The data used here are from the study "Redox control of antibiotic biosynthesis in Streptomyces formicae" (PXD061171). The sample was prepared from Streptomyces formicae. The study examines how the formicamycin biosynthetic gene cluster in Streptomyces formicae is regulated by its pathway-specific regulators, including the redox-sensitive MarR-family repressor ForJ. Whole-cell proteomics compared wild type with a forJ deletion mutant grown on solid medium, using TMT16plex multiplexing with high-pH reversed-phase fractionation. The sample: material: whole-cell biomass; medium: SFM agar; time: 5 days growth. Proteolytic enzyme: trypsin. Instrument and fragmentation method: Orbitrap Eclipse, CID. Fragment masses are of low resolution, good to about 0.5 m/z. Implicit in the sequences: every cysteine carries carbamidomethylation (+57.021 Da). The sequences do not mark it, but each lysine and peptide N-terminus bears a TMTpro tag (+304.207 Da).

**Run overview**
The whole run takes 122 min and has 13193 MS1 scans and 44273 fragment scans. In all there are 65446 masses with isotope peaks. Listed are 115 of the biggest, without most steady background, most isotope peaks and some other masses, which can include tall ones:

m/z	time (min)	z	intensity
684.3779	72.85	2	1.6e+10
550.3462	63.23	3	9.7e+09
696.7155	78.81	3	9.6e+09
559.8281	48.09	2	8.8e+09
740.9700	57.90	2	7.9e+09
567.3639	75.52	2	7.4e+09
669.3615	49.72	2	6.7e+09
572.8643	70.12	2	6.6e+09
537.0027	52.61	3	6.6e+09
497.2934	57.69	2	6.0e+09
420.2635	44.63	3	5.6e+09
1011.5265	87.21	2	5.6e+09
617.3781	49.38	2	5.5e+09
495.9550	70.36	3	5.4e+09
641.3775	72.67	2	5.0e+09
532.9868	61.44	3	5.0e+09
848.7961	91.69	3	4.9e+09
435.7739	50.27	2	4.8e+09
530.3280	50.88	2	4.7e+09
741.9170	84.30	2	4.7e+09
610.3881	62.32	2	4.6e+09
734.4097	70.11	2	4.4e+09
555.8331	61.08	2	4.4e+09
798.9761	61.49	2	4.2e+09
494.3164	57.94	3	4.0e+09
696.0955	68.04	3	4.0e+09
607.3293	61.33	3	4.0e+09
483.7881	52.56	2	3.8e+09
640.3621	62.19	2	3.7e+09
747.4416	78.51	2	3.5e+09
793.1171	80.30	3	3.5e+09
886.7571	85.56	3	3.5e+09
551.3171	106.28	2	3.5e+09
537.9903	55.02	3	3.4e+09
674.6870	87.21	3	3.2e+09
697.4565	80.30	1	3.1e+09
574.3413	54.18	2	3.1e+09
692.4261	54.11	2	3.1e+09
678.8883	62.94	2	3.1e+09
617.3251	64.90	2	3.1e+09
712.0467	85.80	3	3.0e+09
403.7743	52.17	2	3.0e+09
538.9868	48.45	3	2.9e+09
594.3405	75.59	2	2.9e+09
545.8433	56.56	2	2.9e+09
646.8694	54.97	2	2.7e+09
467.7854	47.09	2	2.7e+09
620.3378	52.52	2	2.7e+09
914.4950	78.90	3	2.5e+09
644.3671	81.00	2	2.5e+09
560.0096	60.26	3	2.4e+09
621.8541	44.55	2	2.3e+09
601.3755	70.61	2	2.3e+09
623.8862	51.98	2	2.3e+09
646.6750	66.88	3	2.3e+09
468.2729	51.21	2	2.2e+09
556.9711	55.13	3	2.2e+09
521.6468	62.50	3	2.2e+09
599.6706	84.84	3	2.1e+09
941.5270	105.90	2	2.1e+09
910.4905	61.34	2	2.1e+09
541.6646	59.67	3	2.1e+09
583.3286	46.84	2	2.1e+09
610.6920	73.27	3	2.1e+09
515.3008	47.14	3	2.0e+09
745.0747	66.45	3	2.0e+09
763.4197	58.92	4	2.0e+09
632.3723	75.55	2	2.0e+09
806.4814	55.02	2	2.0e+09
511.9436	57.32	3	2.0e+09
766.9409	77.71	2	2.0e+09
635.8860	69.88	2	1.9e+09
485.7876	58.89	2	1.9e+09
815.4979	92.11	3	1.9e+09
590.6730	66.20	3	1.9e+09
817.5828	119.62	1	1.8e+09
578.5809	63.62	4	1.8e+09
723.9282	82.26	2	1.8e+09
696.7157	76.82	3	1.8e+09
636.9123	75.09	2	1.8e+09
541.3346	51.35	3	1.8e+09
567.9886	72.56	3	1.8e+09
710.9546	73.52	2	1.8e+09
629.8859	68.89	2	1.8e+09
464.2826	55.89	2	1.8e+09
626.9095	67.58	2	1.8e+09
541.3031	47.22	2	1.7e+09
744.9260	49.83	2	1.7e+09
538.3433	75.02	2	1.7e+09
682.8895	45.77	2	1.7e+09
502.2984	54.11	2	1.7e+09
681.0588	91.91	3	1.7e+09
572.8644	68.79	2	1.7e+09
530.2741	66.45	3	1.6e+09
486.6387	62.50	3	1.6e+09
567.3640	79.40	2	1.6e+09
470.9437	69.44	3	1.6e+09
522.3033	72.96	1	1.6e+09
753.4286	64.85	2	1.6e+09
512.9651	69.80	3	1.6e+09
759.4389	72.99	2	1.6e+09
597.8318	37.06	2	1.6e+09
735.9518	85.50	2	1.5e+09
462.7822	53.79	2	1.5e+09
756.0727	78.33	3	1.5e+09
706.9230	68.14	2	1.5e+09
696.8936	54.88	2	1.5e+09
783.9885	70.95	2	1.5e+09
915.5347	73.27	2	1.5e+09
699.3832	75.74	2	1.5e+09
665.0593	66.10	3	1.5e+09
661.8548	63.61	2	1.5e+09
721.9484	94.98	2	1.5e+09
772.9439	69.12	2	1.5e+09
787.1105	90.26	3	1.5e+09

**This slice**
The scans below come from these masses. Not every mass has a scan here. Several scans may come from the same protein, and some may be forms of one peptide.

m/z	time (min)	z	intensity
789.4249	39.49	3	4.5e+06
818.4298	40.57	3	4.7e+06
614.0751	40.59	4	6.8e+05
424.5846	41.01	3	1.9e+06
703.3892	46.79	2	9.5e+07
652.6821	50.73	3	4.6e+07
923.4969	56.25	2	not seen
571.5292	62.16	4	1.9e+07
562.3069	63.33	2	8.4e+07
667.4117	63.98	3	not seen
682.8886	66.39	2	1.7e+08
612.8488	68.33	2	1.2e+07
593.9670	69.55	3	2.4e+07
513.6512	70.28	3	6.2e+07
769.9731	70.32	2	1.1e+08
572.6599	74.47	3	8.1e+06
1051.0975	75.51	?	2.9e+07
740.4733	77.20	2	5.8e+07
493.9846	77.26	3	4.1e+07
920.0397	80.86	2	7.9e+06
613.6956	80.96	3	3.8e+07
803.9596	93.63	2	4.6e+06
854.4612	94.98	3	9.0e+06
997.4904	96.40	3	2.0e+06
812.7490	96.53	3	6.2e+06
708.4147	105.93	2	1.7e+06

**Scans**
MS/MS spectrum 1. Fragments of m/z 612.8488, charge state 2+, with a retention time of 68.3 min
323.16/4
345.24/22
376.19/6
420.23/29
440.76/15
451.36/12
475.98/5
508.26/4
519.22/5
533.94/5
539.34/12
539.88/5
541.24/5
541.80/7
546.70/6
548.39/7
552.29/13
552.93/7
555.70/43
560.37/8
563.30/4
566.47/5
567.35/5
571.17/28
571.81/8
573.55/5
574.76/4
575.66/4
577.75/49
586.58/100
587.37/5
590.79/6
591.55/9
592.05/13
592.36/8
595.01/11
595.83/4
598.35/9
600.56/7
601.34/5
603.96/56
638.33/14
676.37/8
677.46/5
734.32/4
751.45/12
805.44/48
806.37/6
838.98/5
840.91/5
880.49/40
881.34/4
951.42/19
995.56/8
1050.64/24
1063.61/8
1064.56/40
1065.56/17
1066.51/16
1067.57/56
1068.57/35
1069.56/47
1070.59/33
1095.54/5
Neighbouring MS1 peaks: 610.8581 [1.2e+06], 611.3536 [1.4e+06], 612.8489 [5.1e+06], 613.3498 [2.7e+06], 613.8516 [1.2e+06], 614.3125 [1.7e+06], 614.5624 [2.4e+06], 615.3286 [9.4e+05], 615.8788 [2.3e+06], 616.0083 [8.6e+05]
Call: DAFIEAVR (prob. 99%)
Fragment annotation: 345.24 -> y3 | 420.23 -> b1 | 603.96 -> p-H2O^2+ | 638.33 -> b3 | 734.32 -> y6 | 751.45 -> b4 | 805.44 -> y7 | 806.37 -> y7 iso1 | 880.49 -> b5 | 881.34 -> b5 iso1 | 951.42 -> b6 | 1050.64 -> b7

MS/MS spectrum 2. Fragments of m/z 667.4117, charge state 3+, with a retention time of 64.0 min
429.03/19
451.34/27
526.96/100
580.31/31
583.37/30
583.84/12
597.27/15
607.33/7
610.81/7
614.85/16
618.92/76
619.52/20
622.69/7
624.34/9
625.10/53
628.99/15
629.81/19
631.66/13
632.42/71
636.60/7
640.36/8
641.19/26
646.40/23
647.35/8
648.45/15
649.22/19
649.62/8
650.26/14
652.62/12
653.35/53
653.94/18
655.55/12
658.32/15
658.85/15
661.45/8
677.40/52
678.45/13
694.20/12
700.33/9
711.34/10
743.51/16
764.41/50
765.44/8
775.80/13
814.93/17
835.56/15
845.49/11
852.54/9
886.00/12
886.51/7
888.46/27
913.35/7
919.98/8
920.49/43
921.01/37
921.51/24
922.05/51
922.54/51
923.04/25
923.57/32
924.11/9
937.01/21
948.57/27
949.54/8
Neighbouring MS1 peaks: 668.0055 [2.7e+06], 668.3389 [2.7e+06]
Call: KLSDLASPEK (prob. 99%)
Fragment annotation: 451.34 -> y1 | 526.96 -> b4^2+ | 580.31 -> y2 | 583.37 -> b5^2+ | 618.92 -> b6^2+ | 632.42 -> y9^2+ | 653.35 -> b7-H2O^2+ | 661.45 -> p-H2O^3+ | 677.40 -> y3 | 678.45 -> y3 iso1 | 764.41 -> y4 | 765.44 -> y4 iso1 | 835.56 -> y5 | 948.57 -> y6 | 949.54 -> y6 iso1

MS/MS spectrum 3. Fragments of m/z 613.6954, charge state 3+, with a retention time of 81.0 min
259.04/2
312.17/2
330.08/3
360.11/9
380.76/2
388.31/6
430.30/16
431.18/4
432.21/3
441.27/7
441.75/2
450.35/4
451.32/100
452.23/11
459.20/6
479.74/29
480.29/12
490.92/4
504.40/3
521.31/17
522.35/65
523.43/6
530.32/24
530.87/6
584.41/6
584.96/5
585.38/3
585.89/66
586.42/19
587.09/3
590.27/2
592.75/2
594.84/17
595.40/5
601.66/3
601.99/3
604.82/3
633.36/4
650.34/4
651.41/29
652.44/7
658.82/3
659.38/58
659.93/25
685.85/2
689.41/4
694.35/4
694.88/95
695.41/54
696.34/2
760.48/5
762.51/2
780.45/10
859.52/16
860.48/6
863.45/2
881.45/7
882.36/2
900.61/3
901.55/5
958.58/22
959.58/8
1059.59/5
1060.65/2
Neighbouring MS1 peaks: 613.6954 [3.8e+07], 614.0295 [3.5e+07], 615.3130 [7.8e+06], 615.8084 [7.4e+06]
Call: DGIVAVVTEEAK (prob. 99%)
Fragment annotation: 430.30 -> b6^2+ | 441.27 -> y5^2+ | 451.32 -> y1 | 452.23 -> y1 iso1 | 459.20 -> b2-H2O | 479.74 -> b7^2+ | 490.92 -> y6^2+ | 521.31 -> b8-H2O^2+ | 522.35 -> y2 | 523.43 -> y2 iso1 | 530.32 -> b8^2+ | 585.89 -> b9-H2O^2+ | 590.27 -> b3 | 594.84 -> b9^2+ | 633.36 -> y3-H2O | 651.41 -> y3 | 652.44 -> y3 iso1 | 659.38 -> b10^2+ | 689.41 -> b4 | 694.88 -> b11^2+ | 760.48 -> b5 | 780.45 -> y4 | 859.52 -> b6 | 860.48 -> b6 iso1 | 863.45 -> y5-H2O | 881.45 -> y5 | 882.36 -> y5 iso1 | 958.58 -> b7 | 959.58 -> b7 iso1 | 1059.59 -> b8 | 1060.65 -> b8 iso1

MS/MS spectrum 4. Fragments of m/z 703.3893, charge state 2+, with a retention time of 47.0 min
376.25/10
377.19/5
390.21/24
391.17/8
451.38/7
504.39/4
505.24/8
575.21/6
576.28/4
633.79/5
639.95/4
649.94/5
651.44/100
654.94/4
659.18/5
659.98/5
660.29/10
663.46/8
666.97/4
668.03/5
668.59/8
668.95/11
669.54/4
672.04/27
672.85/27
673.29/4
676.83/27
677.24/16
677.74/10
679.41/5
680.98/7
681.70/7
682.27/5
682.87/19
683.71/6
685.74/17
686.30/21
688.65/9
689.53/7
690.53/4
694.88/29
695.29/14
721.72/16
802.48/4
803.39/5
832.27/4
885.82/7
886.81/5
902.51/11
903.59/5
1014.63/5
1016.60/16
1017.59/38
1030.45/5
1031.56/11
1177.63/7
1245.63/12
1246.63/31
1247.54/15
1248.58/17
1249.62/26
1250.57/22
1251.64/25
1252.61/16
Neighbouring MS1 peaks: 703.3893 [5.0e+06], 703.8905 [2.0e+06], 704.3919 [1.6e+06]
Call: AQALNVDQSR (prob. 90%)
Fragment annotation: 376.25 -> b1 | 390.21 -> y3 | 391.17 -> y3 iso1 | 504.39 -> b2 | 505.24 -> y4 | 575.21 -> b3 | 688.65 -> b4 | 802.48 -> b5 | 902.51 -> y8 | 903.59 -> y8 iso1 | 1016.60 -> b7 | 1030.45 -> y9

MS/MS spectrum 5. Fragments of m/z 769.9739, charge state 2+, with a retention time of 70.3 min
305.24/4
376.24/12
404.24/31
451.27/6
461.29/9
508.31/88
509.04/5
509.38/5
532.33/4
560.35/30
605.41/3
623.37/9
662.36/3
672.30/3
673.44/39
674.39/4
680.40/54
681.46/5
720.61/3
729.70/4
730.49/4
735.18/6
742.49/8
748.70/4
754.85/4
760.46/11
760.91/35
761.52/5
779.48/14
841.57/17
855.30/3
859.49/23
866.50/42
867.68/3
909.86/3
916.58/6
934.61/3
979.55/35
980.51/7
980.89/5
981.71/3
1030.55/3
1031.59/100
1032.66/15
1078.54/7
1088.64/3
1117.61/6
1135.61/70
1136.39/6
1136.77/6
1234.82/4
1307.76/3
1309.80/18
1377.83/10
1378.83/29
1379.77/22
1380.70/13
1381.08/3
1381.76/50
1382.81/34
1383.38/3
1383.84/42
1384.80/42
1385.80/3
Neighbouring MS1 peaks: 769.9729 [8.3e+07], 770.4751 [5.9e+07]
Call: VGVLSVGDGK (prob. 99%)
Fragment annotation: 376.24 -> a1 | 404.24 -> b1 | 451.27 -> y1 | 461.29 -> b2 | 508.31 -> y2 | 532.33 -> a3 | 560.35 -> b3 | 605.41 -> y3-H2O | 623.37 -> y3 | 662.36 -> y4-H2O | 673.44 -> b4 | 674.39 -> b4 iso1 | 680.40 -> y4 | 681.46 -> y4 iso1 | 742.49 -> b5-H2O | 760.46 -> b5 | 760.91 -> p-H2O^2+ | 779.48 -> y5 | 841.57 -> b6-H2O | 859.49 -> b6 | 866.50 -> y6 | 867.68 -> y6 iso1 | 916.58 -> b7 | 979.55 -> y7 | 980.51 -> y7 iso1 | 1031.59 -> b8 | 1032.66 -> b8 iso1 | 1078.54 -> y8 | 1088.64 -> b9 | 1117.61 -> y9-H2O | 1135.61 -> y9

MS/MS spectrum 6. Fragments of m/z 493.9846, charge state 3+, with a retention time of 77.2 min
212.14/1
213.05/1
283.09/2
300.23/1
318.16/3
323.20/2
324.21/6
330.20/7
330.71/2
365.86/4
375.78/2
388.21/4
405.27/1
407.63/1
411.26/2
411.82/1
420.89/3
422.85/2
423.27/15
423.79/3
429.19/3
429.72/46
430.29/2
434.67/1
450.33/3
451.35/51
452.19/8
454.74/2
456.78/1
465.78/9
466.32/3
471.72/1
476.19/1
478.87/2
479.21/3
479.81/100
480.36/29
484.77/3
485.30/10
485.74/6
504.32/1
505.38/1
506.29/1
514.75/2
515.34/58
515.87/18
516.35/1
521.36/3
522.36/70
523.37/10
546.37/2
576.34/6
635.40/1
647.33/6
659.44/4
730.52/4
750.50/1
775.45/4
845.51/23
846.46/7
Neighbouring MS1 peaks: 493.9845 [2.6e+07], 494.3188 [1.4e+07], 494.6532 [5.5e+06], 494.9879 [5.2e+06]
Call: QLIADIAK (prob. 99%)
Fragment annotation: 365.86 -> b4^2+ | 423.27 -> b5^2+ | 451.35 -> y1 | 452.19 -> y1 iso1 | 479.81 -> b6^2+ | 515.34 -> b7^2+ | 522.36 -> y2 | 523.37 -> y2 iso1 | 659.44 -> b3 | 730.52 -> b4 | 845.51 -> b5 | 846.46 -> b5 iso1

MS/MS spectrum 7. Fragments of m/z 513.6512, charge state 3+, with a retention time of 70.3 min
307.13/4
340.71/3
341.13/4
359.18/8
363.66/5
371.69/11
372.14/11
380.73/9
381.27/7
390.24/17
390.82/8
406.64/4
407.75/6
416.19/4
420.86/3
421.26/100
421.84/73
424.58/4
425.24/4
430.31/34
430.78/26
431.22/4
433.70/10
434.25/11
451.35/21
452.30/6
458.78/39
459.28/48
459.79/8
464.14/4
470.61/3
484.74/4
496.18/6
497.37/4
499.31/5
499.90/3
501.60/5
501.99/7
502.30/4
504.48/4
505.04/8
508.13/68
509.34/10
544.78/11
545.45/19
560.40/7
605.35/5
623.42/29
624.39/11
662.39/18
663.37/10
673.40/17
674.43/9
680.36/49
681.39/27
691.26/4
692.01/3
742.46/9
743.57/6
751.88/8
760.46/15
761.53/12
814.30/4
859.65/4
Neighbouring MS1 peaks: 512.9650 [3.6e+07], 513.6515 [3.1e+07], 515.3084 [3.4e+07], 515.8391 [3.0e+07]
The same neutral mass as scan 5, at another charge and at about the same time. Shared peaks include that scan's b3, b4, b5, b6, y1, y3 and y4.
Call: VGVLSVGDGK (prob. 99%)
Fragment annotation: 371.69 -> b5-H2O^2+ | 380.73 -> b5^2+ | 390.24 -> y5^2+ | 421.26 -> b6-H2O^2+ | 430.31 -> b6^2+ | 433.70 -> y6^2+ | 451.35 -> y1 | 452.30 -> y1 iso1 | 459.28 -> b7^2+ | 544.78 -> b9^2+ | 560.40 -> b3 | 605.35 -> y3-H2O | 623.42 -> y3 | 624.39 -> y3 iso1 | 662.39 -> y4-H2O | 673.40 -> b4 | 674.43 -> b4 iso1 | 680.36 -> y4 | 681.39 -> y4 iso1 | 742.46 -> b5-H2O | 760.46 -> b5 | 859.65 -> b6

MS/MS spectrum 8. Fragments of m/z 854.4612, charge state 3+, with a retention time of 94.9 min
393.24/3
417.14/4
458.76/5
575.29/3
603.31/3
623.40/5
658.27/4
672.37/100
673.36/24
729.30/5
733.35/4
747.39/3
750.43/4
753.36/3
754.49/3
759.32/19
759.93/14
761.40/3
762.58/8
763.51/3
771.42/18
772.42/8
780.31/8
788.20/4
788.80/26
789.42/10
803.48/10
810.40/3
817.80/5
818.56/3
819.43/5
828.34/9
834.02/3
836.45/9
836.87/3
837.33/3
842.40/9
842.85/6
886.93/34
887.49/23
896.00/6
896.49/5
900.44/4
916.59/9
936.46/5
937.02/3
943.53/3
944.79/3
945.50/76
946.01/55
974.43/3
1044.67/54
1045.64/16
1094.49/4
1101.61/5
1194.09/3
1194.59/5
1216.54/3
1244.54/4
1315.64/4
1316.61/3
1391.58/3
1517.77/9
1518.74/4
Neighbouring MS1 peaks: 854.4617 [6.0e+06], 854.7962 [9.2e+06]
Call: NALTVLQPGFDGTTAVPDWVR (prob. 99%)
Fragment annotation: 575.29 -> y4 | 603.31 -> b3 | 672.37 -> y5 | 753.36 -> y6-H2O | 759.32 -> y14^2+ or b12^2+ | 771.42 -> y6 | 772.42 -> y6 iso1 | 803.48 -> b5 | 842.40 -> y7 | 886.93 -> b15-H2O^2+ | 896.00 -> b15^2+ | 916.59 -> b6 | 943.53 -> y8 | 945.50 -> b16^2+ | 1044.67 -> b7 | 1045.64 -> b7 iso1 | 1101.61 -> y10 | 1216.54 -> y11 | 1517.77 -> y14 | 1518.74 -> y14 iso1

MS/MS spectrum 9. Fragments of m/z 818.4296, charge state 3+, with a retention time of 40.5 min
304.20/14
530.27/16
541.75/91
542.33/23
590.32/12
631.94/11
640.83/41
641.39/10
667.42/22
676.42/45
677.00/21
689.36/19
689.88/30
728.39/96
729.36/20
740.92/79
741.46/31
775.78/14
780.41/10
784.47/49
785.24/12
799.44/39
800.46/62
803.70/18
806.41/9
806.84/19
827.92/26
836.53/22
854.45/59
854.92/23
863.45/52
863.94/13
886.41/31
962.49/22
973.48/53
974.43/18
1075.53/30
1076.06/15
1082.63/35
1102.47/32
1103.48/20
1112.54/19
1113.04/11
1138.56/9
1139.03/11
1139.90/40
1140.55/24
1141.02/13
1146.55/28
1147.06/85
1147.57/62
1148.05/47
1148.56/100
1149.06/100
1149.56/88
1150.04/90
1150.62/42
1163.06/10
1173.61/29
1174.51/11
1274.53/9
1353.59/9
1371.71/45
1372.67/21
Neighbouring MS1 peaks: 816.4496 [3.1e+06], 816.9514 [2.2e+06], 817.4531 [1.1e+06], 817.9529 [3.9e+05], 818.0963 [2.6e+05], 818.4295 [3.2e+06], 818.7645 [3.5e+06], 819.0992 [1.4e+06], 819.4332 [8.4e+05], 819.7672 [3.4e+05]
Call: KSSGNPTAESSAPTPEER (prob. 99%)
Fragment annotation: 304.20 -> y2 | 530.27 -> y4 | 541.75 -> b5^2+ | 590.32 -> b6^2+ | 640.83 -> b7^2+ | 676.42 -> b8^2+ | 728.39 -> y6 | 729.36 -> y6 iso1 | 740.92 -> b9^2+ | 784.47 -> b10^2+ | 799.44 -> y7 | 806.41 -> y16-H2O^2+ or b2-H2O | 827.92 -> b11^2+ | 854.45 -> b12-H2O^2+ | 863.45 -> b12^2+ | 886.41 -> y8 | 962.49 -> b14^2+ | 973.48 -> y9 | 974.43 -> y9 iso1 | 1075.53 -> b16^2+ | 1082.63 -> b5 | 1102.47 -> y10 | 1103.48 -> y10 iso1 | 1139.90 -> b17^2+ | 1173.61 -> y11 | 1174.51 -> y11 iso1 | 1274.53 -> y12 | 1371.71 -> y13 | 1372.67 -> y13 iso1

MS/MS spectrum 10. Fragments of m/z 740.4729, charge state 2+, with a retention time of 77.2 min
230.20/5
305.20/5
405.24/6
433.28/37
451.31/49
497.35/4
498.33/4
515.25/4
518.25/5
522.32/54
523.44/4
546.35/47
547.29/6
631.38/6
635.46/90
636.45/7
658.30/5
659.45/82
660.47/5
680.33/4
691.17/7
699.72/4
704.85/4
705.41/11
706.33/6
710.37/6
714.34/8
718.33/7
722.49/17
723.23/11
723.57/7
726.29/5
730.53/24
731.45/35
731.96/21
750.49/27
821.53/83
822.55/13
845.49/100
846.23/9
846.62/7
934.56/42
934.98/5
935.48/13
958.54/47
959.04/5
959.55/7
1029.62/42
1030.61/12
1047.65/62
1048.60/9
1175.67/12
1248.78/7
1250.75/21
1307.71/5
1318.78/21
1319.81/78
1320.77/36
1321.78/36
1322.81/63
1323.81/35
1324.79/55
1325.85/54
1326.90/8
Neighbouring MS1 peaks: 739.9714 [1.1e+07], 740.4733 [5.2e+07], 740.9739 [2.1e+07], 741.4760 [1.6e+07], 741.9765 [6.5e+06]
The same neutral mass as scan 6, at another charge and at about the same time. Shared peaks include that scan's b3, b4, b5, y1 and y2.
Call: QLIADIAK (prob. 99%)
Fragment annotation: 405.24 -> a1 | 433.28 -> b1 | 451.31 -> y1 | 518.25 -> a2 | 522.32 -> y2 | 523.44 -> y2 iso1 | 546.35 -> b2 | 547.29 -> b2 iso1 | 631.38 -> a3 | 635.46 -> y3 | 636.45 -> y3 iso1 | 659.45 -> b3 | 660.47 -> b3 iso1 | 730.53 -> b4 | 731.45 -> p-H2O^2+ | 750.49 -> y4 | 821.53 -> y5 | 822.55 -> y5 iso1 | 845.49 -> b5 | 934.56 -> y6 | 958.54 -> b6 | 1029.62 -> b7 | 1047.65 -> y7 | 1048.60 -> y7 iso1

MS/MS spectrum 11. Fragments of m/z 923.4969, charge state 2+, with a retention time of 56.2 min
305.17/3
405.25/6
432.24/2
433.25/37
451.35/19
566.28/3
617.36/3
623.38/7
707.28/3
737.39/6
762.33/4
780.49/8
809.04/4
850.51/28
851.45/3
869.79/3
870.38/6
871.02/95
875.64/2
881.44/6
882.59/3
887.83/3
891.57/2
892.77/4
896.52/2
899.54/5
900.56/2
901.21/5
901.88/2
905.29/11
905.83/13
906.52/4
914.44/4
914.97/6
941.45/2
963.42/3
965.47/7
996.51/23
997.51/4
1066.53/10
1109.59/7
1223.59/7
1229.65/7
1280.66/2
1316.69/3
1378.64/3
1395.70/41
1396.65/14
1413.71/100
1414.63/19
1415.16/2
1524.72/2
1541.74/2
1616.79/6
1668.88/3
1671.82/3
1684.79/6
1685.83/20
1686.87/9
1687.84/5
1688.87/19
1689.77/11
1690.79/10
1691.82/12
Call: QPSYTDLNGDK (prob. 99%)
Fragment annotation: 405.25 -> a1 | 433.25 -> b1 | 451.35 -> y1 | 566.28 -> y2 | 617.36 -> b3 | 623.38 -> y3 | 707.28 -> y10^2+ | 737.39 -> y4 | 762.33 -> b4-H2O | 780.49 -> b4 | 850.51 -> y5 | 851.45 -> y5 iso1 | 881.44 -> b5 | 882.59 -> b5 iso1 | 965.47 -> y6 | 996.51 -> b6 | 997.51 -> b6 iso1 | 1066.53 -> y7 | 1109.59 -> b7 | 1223.59 -> b8 | 1229.65 -> y8 | 1280.66 -> b9 | 1316.69 -> y9 | 1378.64 -> b10-NH3 | 1395.70 -> b10 | 1413.71 -> y10 | 1414.63 -> y10 iso1

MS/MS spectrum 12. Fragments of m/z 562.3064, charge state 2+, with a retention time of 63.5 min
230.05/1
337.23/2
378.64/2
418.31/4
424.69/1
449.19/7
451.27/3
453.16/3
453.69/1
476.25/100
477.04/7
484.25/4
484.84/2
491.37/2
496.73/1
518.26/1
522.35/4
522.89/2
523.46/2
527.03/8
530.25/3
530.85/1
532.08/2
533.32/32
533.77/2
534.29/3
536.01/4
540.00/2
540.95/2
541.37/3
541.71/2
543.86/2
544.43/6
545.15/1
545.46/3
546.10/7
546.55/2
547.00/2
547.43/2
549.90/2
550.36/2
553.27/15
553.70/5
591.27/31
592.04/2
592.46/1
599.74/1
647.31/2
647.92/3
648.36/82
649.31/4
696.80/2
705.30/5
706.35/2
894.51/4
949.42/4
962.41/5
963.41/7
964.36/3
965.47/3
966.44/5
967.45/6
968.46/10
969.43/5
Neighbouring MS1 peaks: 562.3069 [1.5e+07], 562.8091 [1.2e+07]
Call: LDDGPFR (prob. 98%)
Fragment annotation: 418.31 -> b1 | 476.25 -> y4 | 533.32 -> b2 | 553.27 -> p-H2O^2+ | 591.27 -> y5 | 648.36 -> b3 | 649.31 -> b3 iso1 | 705.30 -> b4 | 949.42 -> b6

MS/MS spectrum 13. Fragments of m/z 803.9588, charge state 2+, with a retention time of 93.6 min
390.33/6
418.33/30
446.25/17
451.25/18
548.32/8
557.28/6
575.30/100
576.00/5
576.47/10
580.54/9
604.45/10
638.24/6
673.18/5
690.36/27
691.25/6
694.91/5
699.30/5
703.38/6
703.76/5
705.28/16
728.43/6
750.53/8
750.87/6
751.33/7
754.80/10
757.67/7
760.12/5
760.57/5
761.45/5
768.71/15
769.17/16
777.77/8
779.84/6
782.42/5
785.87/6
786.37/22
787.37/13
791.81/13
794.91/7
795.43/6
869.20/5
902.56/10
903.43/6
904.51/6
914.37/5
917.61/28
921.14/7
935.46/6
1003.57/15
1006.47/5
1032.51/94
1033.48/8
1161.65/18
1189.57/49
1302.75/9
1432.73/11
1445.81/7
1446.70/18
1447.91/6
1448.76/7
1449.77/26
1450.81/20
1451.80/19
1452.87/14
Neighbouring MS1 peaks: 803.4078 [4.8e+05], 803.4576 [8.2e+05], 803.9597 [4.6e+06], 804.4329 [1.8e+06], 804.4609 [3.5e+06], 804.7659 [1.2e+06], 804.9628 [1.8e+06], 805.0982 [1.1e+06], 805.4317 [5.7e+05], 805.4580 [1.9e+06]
Call: LWTVLDESALR (prob. 99%)
Fragment annotation: 390.33 -> a1 | 418.33 -> b1 | 446.25 -> y4 | 557.28 -> y5-H2O | 575.30 -> y5 | 604.45 -> b2 | 690.36 -> y6 | 691.25 -> y6 iso1 | 705.28 -> b3 | 786.37 -> y7-NH3 or b4-H2O | 794.91 -> p-H2O^2+ | 902.56 -> y8 | 903.43 -> y8 iso1 | 917.61 -> b5 | 1003.57 -> y9 | 1032.51 -> b6 | 1033.48 -> b6 iso1 | 1161.65 -> b7 | 1189.57 -> y10 | 1432.73 -> b10

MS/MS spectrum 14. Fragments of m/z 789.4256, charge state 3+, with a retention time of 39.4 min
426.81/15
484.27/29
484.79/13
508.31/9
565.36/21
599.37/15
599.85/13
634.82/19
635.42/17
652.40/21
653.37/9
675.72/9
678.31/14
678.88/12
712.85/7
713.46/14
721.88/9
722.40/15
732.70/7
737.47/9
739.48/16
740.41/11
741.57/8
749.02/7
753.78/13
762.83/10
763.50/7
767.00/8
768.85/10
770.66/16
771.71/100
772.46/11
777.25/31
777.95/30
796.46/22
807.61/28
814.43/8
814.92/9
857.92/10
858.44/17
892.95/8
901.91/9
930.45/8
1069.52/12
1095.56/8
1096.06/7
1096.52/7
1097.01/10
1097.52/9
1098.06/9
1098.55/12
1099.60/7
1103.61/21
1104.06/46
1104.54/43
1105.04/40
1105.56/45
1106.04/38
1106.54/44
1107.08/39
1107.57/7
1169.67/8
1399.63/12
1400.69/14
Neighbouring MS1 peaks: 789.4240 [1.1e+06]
Call: KDDTEASSQGSSGGK (prob. 99%)
Fragment annotation: 426.81 -> b2^2+ | 484.27 -> b3^2+ | 508.31 -> y2 | 565.36 -> y3 | 599.37 -> b5^2+ | 634.82 -> b6^2+ | 652.40 -> y4 | 653.37 -> y4 iso1 | 678.31 -> b7^2+ | 712.85 -> b8-H2O^2+ | 721.88 -> b8^2+ | 737.47 -> b1 | 739.48 -> y5 | 749.02 -> y13-H2O^2+ | 796.46 -> y6 | 814.43 -> b10^2+ | 858.44 -> b11^2+ | 901.91 -> b12^2+ | 930.45 -> b13^2+ | 1098.55 -> y9 | 1099.60 -> y9 iso1 | 1169.67 -> y10 | 1399.63 -> y12

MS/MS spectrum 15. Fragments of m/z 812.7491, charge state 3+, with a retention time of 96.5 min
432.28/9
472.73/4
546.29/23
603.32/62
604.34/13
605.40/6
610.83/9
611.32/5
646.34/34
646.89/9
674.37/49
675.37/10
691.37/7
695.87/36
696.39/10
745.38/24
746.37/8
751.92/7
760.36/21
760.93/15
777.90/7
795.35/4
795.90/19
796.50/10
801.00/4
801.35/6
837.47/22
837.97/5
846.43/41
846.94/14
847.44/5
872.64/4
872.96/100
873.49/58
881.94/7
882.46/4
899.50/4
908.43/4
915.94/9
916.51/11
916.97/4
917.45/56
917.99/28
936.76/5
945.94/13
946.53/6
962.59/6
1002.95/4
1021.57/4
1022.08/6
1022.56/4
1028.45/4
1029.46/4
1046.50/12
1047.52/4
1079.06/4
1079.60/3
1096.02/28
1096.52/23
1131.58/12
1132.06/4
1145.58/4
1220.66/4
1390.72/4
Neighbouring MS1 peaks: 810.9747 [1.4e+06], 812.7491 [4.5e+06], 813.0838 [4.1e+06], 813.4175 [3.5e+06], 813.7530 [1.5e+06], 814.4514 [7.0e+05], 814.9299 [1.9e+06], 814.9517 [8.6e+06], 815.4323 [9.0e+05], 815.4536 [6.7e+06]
Call: TADVGTLEEAVEATAAGNWAR (prob. 99%)
Fragment annotation: 432.28 -> y3 | 546.29 -> y4 | 603.32 -> y5 | 604.34 -> y5 iso1 | 610.83 -> b9^2+ | 646.34 -> b10^2+ | 674.37 -> y6 | 675.37 -> y6 iso1 | 691.37 -> b4 | 695.87 -> b11^2+ | 745.38 -> y7 | 746.37 -> y7 iso1 | 760.36 -> b12^2+ | 795.90 -> b13^2+ | 837.47 -> b14-H2O^2+ | 846.43 -> y8 | 872.96 -> b15-H2O^2+ | 873.49 -> y17^2+ | 881.94 -> b15^2+ | 899.50 -> y9-H2O | 908.43 -> b16-H2O^2+ | 917.45 -> y9 | 945.94 -> b17^2+ | 962.59 -> b7 | 1002.95 -> b18^2+ | 1028.45 -> y10-H2O | 1046.50 -> y10 | 1047.52 -> y10 iso1 | 1096.02 -> b19^2+ | 1131.58 -> b20^2+ | 1145.58 -> y11 | 1220.66 -> b9 | 1390.72 -> b11

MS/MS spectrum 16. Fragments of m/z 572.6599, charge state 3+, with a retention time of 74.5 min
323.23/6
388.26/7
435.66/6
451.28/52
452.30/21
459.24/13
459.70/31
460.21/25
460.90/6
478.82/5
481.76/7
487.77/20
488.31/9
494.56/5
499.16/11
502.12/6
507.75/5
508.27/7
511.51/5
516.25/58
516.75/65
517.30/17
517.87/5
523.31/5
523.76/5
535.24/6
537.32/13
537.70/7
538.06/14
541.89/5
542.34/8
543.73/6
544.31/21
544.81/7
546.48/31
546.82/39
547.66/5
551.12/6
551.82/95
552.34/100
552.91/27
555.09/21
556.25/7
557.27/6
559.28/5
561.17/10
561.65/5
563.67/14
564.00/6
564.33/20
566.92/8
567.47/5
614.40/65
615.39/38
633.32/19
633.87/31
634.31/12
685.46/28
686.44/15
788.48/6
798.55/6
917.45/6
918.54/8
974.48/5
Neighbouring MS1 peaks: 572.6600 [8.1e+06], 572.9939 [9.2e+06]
Call: MDGPNVLAYK (prob. 99%)
Fragment annotation: 451.28 -> y1 | 452.30 -> y1 iso1 | 459.70 -> b6^2+ | 516.75 -> b7^2+ | 523.31 -> a2 | 551.82 -> b8^2+ | 555.09 -> y7^2+ | 614.40 -> y2 | 633.32 -> b9^2+ | 685.46 -> y3 | 686.44 -> y3 iso1 | 798.55 -> y4 | 918.54 -> b6

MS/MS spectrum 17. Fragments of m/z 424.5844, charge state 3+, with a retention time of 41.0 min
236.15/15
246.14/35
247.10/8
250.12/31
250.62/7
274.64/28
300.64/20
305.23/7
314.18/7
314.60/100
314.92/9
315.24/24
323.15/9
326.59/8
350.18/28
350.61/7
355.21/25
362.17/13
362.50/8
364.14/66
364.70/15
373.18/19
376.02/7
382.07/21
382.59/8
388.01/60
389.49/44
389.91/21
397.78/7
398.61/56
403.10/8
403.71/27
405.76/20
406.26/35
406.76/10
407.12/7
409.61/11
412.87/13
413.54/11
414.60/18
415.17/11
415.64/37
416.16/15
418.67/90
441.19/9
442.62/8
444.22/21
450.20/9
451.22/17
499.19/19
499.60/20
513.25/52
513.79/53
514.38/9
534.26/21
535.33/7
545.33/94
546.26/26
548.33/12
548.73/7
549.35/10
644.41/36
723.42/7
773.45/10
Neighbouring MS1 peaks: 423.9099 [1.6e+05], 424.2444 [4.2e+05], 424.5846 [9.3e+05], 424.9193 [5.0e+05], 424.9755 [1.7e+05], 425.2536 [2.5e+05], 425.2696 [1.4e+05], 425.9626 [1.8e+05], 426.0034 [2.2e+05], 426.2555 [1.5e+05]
Call: GHEVTAVVR (prob. 99%)
Fragment annotation: 250.12 -> b2^2+ | 314.60 -> b3^2+ | 355.21 -> y3-H2O or b4-H2O^2+ | 362.17 -> b1 | 364.14 -> b4^2+ | 373.18 -> y3 | 418.67 -> p-H2O^3+ | 444.22 -> y4 | 450.20 -> b6^2+ | 499.19 -> b2 | 545.33 -> y5 | 546.26 -> y5 iso1 | 644.41 -> y6 | 773.45 -> y7

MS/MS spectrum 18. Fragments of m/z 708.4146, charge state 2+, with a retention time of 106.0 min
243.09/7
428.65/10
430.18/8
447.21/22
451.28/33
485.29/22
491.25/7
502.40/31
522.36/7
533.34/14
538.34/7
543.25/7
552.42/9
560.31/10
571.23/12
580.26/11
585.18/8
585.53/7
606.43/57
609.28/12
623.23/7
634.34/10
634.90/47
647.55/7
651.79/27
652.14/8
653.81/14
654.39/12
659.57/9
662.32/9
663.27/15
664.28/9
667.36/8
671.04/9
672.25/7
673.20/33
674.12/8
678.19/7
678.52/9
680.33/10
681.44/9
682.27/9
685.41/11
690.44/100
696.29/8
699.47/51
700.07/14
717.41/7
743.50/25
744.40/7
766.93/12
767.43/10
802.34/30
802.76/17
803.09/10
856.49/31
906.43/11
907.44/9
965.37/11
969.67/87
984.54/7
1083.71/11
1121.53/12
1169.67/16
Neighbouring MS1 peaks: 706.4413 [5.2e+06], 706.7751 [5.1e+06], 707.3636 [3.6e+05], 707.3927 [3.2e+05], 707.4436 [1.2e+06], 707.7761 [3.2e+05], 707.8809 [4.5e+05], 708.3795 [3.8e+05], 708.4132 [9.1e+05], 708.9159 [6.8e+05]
Call: DLPLLINQW (prob. 99%)
Fragment annotation: 430.18 -> y3-NH3 | 447.21 -> y3 | 533.34 -> b2 | 543.25 -> y4-NH3 | 560.31 -> y4 | 673.20 -> y5 | 674.12 -> y5 iso1 | 699.47 -> p-H2O^2+ | 743.50 -> b4 | 744.40 -> b4 iso1 | 856.49 -> b5 | 969.67 -> b6 | 1083.71 -> b7

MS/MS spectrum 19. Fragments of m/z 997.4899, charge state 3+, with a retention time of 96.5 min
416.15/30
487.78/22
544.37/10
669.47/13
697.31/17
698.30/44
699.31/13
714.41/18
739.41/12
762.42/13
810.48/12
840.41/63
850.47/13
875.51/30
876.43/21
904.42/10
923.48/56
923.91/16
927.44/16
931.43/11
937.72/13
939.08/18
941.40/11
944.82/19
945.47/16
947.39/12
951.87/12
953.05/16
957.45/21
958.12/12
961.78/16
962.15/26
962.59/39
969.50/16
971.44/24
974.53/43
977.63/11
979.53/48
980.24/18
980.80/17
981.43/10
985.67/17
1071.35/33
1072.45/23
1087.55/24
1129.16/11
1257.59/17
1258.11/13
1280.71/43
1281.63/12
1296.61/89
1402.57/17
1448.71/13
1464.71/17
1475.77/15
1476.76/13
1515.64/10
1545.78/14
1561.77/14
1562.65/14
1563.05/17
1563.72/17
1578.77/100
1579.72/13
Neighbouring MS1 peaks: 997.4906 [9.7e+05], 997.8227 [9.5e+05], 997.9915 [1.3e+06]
Call: GGDDILVLCEVLNTDMTPHESNTR (prob. 90%)
Fragment annotation: 762.42 -> b5 | 840.41 -> y7 | 875.51 -> b6 | 876.43 -> b6 iso1 | 941.40 -> y8 | 974.53 -> b7 | 1072.45 -> y9 | 1087.55 -> b8 | 1257.59 -> b20^2+ | 1402.57 -> y12 | 1475.77 -> b11 | 1476.76 -> b11 iso1 | 1515.64 -> y13

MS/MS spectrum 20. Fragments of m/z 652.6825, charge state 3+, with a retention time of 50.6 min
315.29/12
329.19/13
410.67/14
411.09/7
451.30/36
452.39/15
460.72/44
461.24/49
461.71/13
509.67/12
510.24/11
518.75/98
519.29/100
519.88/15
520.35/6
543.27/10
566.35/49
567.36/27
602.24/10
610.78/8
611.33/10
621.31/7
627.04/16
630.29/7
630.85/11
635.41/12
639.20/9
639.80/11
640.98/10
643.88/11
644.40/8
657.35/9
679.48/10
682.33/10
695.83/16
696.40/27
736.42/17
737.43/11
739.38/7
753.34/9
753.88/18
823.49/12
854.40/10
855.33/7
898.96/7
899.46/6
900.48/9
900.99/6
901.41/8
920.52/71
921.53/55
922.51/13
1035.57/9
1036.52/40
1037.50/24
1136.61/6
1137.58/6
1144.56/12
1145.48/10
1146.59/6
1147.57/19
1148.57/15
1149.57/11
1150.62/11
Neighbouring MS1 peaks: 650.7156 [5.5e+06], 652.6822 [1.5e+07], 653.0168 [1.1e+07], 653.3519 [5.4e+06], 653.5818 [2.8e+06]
Call: NTHYTDPSGLDK (prob. 99%)
Fragment annotation: 329.19 -> b3^2+ | 410.67 -> b4^2+ | 451.30 -> y1 | 452.39 -> y1 iso1 | 460.72 -> y6^2+ | 518.75 -> b6^2+ or y7^2+ | 566.35 -> y2 | 610.78 -> b8^2+ | 630.29 -> b9-H2O^2+ | 639.80 -> b9^2+ | 657.35 -> b3 | 679.48 -> y3 | 695.83 -> b10^2+ | 736.42 -> y4 | 753.34 -> b11^2+ | 823.49 -> y5 | 920.52 -> y6 | 1035.57 -> y7 | 1036.52 -> b6 | 1037.50 -> b6 iso1 | 1136.61 -> y8

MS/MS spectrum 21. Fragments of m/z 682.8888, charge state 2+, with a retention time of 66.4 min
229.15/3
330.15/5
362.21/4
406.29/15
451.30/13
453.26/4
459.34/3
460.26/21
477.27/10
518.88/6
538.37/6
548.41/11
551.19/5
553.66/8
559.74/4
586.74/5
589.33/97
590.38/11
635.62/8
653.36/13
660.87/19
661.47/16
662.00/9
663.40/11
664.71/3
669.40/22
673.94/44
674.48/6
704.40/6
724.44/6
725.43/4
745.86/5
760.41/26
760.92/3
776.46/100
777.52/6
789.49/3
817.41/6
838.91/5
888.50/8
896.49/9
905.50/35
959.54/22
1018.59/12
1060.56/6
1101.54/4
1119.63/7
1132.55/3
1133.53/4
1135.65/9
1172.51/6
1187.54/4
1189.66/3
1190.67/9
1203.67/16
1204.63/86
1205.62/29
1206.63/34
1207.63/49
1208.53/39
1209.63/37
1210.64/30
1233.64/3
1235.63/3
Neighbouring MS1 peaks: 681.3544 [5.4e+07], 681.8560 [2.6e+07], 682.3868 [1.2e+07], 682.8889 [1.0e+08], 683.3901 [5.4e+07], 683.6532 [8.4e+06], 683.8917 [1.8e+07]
Call: TAALDELTAR (prob. 99%)
Fragment annotation: 229.15 -> y2-NH3 | 330.15 -> y3-NH3 | 406.29 -> b1 | 459.34 -> b2-H2O | 460.26 -> y4 | 477.27 -> b2 | 548.41 -> b3 | 589.33 -> y5 | 590.38 -> y5 iso1 | 661.47 -> b4 | 673.94 -> p-H2O^2+ | 704.40 -> y6 | 776.46 -> b5 | 777.52 -> b5 iso1 | 817.41 -> y7 | 888.50 -> y8 | 905.50 -> b6 | 959.54 -> y9 | 1018.59 -> b7 | 1101.54 -> b8-H2O | 1119.63 -> b8 | 1190.67 -> b9

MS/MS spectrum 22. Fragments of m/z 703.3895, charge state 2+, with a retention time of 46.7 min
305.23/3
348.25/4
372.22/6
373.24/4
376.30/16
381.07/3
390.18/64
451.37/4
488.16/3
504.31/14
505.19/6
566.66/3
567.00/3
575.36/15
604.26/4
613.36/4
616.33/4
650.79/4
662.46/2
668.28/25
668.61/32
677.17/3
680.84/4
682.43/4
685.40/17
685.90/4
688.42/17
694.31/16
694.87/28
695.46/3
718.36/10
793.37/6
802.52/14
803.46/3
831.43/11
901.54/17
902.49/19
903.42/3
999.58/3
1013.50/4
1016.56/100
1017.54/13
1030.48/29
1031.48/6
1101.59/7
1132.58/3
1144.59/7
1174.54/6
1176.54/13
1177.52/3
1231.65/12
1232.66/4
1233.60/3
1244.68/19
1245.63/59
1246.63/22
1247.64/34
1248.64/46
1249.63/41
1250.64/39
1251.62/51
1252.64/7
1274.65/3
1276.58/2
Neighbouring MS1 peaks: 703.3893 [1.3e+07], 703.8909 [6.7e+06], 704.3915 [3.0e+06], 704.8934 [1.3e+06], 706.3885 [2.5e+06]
The same precursor as scan 4 and at about the same time. Recurring here: that scan's b3, b4, b5, b7, y3, y4, y8 and y9.
Call: AQALNVDQSR (prob. 99%)
Fragment annotation: 348.25 -> a1 | 372.22 -> y3-H2O | 376.30 -> b1 | 390.18 -> y3 | 488.16 -> y4-NH3 | 504.31 -> b2 | 505.19 -> y4 | 575.36 -> b3 | 604.26 -> y5 | 688.42 -> b4 | 694.31 -> p-H2O^2+ | 718.36 -> y6 | 802.52 -> b5 | 803.46 -> b5 iso1 | 831.43 -> y7 | 901.54 -> b6 | 902.49 -> y8 | 903.42 -> y8 iso1 | 999.58 -> b7-NH3 | 1013.50 -> y9-NH3 | 1016.56 -> b7 | 1017.54 -> b7 iso1 | 1030.48 -> y9 | 1031.48 -> y9 iso1 | 1144.59 -> b8 | 1231.65 -> b9 | 1232.66 -> b9 iso1

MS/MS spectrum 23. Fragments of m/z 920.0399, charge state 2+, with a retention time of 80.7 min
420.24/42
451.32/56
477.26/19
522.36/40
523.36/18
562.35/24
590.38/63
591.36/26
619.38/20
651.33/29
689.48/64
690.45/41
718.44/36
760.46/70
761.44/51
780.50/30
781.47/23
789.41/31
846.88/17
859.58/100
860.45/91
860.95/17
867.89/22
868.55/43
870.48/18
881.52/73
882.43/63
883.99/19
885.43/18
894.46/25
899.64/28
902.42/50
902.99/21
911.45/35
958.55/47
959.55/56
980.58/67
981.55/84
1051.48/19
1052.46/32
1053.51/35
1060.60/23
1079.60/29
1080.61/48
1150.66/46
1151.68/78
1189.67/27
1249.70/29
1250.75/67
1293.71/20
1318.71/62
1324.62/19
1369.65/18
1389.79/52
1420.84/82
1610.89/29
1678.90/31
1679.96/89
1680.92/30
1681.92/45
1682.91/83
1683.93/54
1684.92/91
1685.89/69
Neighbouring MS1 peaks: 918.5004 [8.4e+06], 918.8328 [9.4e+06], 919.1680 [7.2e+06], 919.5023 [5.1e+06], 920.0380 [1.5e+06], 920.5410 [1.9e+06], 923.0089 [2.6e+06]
Same neutral mass as scan 3, in a different charge state and at about the same time. The peaks in common include that scan's b5, b6, b7, y1, y2, y3, y4 and y5.
Call: DGIVAVVTEEAK (prob. 99%)
Fragment annotation: 420.24 -> b1 | 451.32 -> y1 | 477.26 -> b2 | 522.36 -> y2 | 523.36 -> y2 iso1 | 562.35 -> a3 | 590.38 -> b3 | 591.36 -> b3 iso1 | 651.33 -> y3 | 689.48 -> b4 | 760.46 -> b5 | 780.50 -> y4 | 859.58 -> b6 | 881.52 -> y5 | 911.45 -> p-H2O^2+ | 958.55 -> b7 | 980.58 -> y6 | 1079.60 -> y7 | 1150.66 -> y8 | 1249.70 -> y9

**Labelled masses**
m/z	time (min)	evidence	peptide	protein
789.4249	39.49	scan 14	KDDTEASSQGSSGGK	Pyrrolo-quinoline quinone repeat domain-containing protein (A0A291QA52)
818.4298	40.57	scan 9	KSSGNPTAESSAPTPEER	serine-type D-Ala-D-Ala carboxypeptidase (A0A291QAI1)
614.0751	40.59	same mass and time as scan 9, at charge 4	KSSGNPTAESSAPTPEER	serine-type D-Ala-D-Ala carboxypeptidase (A0A291QAI1)
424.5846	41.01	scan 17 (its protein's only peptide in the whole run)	GHEVTAVVR	Rrf2-linked NADH-flavin reductase (A0A291Q9E1) (rests on one peptide)
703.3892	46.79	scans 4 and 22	AQALNVDQSR	Putative DNA-binding protein (A0A291Q9Y5)
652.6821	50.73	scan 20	NTHYTDPSGLDK	serine-type D-Ala-D-Ala carboxypeptidase (A0A291QAI1)
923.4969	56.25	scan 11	QPSYTDLNGDK	serine-type D-Ala-D-Ala carboxypeptidase (A0A291QAI1)
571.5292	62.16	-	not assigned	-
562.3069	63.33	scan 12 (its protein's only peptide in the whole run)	LDDGPFR	Putative polyketide cyclase /reductase (A0A291Q0G9) (rests on one peptide)
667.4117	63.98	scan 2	KLSDLASPEK	serine-type D-Ala-D-Ala carboxypeptidase (A0A291QAI1)
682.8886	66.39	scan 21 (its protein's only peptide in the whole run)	TAALDELTAR	Putative integral membrane protein (A0A291Q851) (rests on one peptide)
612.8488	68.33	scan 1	DAFIEAVR	Beta-hexosaminidase (A0A291QEZ9)
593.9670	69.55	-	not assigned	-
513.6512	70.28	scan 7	VGVLSVGDGK	serine-type D-Ala-D-Ala carboxypeptidase (A0A291QAI1)
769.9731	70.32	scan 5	VGVLSVGDGK	serine-type D-Ala-D-Ala carboxypeptidase (A0A291QAI1)
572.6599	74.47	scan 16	MDGPNVLAYK	Pyrrolo-quinoline quinone repeat domain-containing protein (A0A291QA52)
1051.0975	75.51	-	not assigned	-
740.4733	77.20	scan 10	QLIADIAK	Putative DNA-binding protein (A0A291Q9Y5)
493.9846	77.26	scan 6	QLIADIAK	Putative DNA-binding protein (A0A291Q9Y5)
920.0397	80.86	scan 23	DGIVAVVTEEAK	Pyrrolo-quinoline quinone repeat domain-containing protein (A0A291QA52)
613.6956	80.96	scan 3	DGIVAVVTEEAK	Pyrrolo-quinoline quinone repeat domain-containing protein (A0A291QA52)
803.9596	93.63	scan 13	LWTVLDESALR	Putative DNA-binding protein (A0A291Q9Y5)
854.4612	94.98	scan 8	NALTVLQPGFDGTTAVPDWVR	Beta-hexosaminidase (A0A291QEZ9)
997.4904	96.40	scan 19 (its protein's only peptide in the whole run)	GGDDILVLCEVLNTDMTPHESNTR	Glutamine synthetase (A0A291Q710) (rests on one peptide)
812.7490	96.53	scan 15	TADVGTLEEAVEATAAGNWAR	proS
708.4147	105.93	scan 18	DLPLLINQW	proS

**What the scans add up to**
- Scans 1 and 8: 2 peptides of Beta-hexosaminidase (KY5_5362, A0A291QEZ9). These scans cover residues 15-35 and 307-314 of its 499 residues.
- Scans 2, 5, 7, 9, 11 and 20: 5 peptides of serine-type D-Ala-D-Ala carboxypeptidase (KY5_3489c, A0A291QAI1). These scans cover residues 13-30, 459-468, 765-776, 804-814 and 953-962 of its 989 residues.
- Scans 3, 14, 16 and 23: 3 peptides of Pyrrolo-quinoline quinone repeat domain-containing protein (KY5_3345c, A0A291QA52). These scans cover residues 179-193, 294-305 and 545-554 of its 633 residues.
- Scans 4, 6, 10, 13 and 22: 3 peptides of Putative DNA-binding protein (KY5_3491, A0A291Q9Y5). These scans cover residues 167-177 and 264-281 of its 285 residues.
- Scans 15 and 18: 2 peptides of Proline--tRNA ligase (proS, A0A291QGG4). These scans cover residues 132-140 and 406-426 of its 474 residues.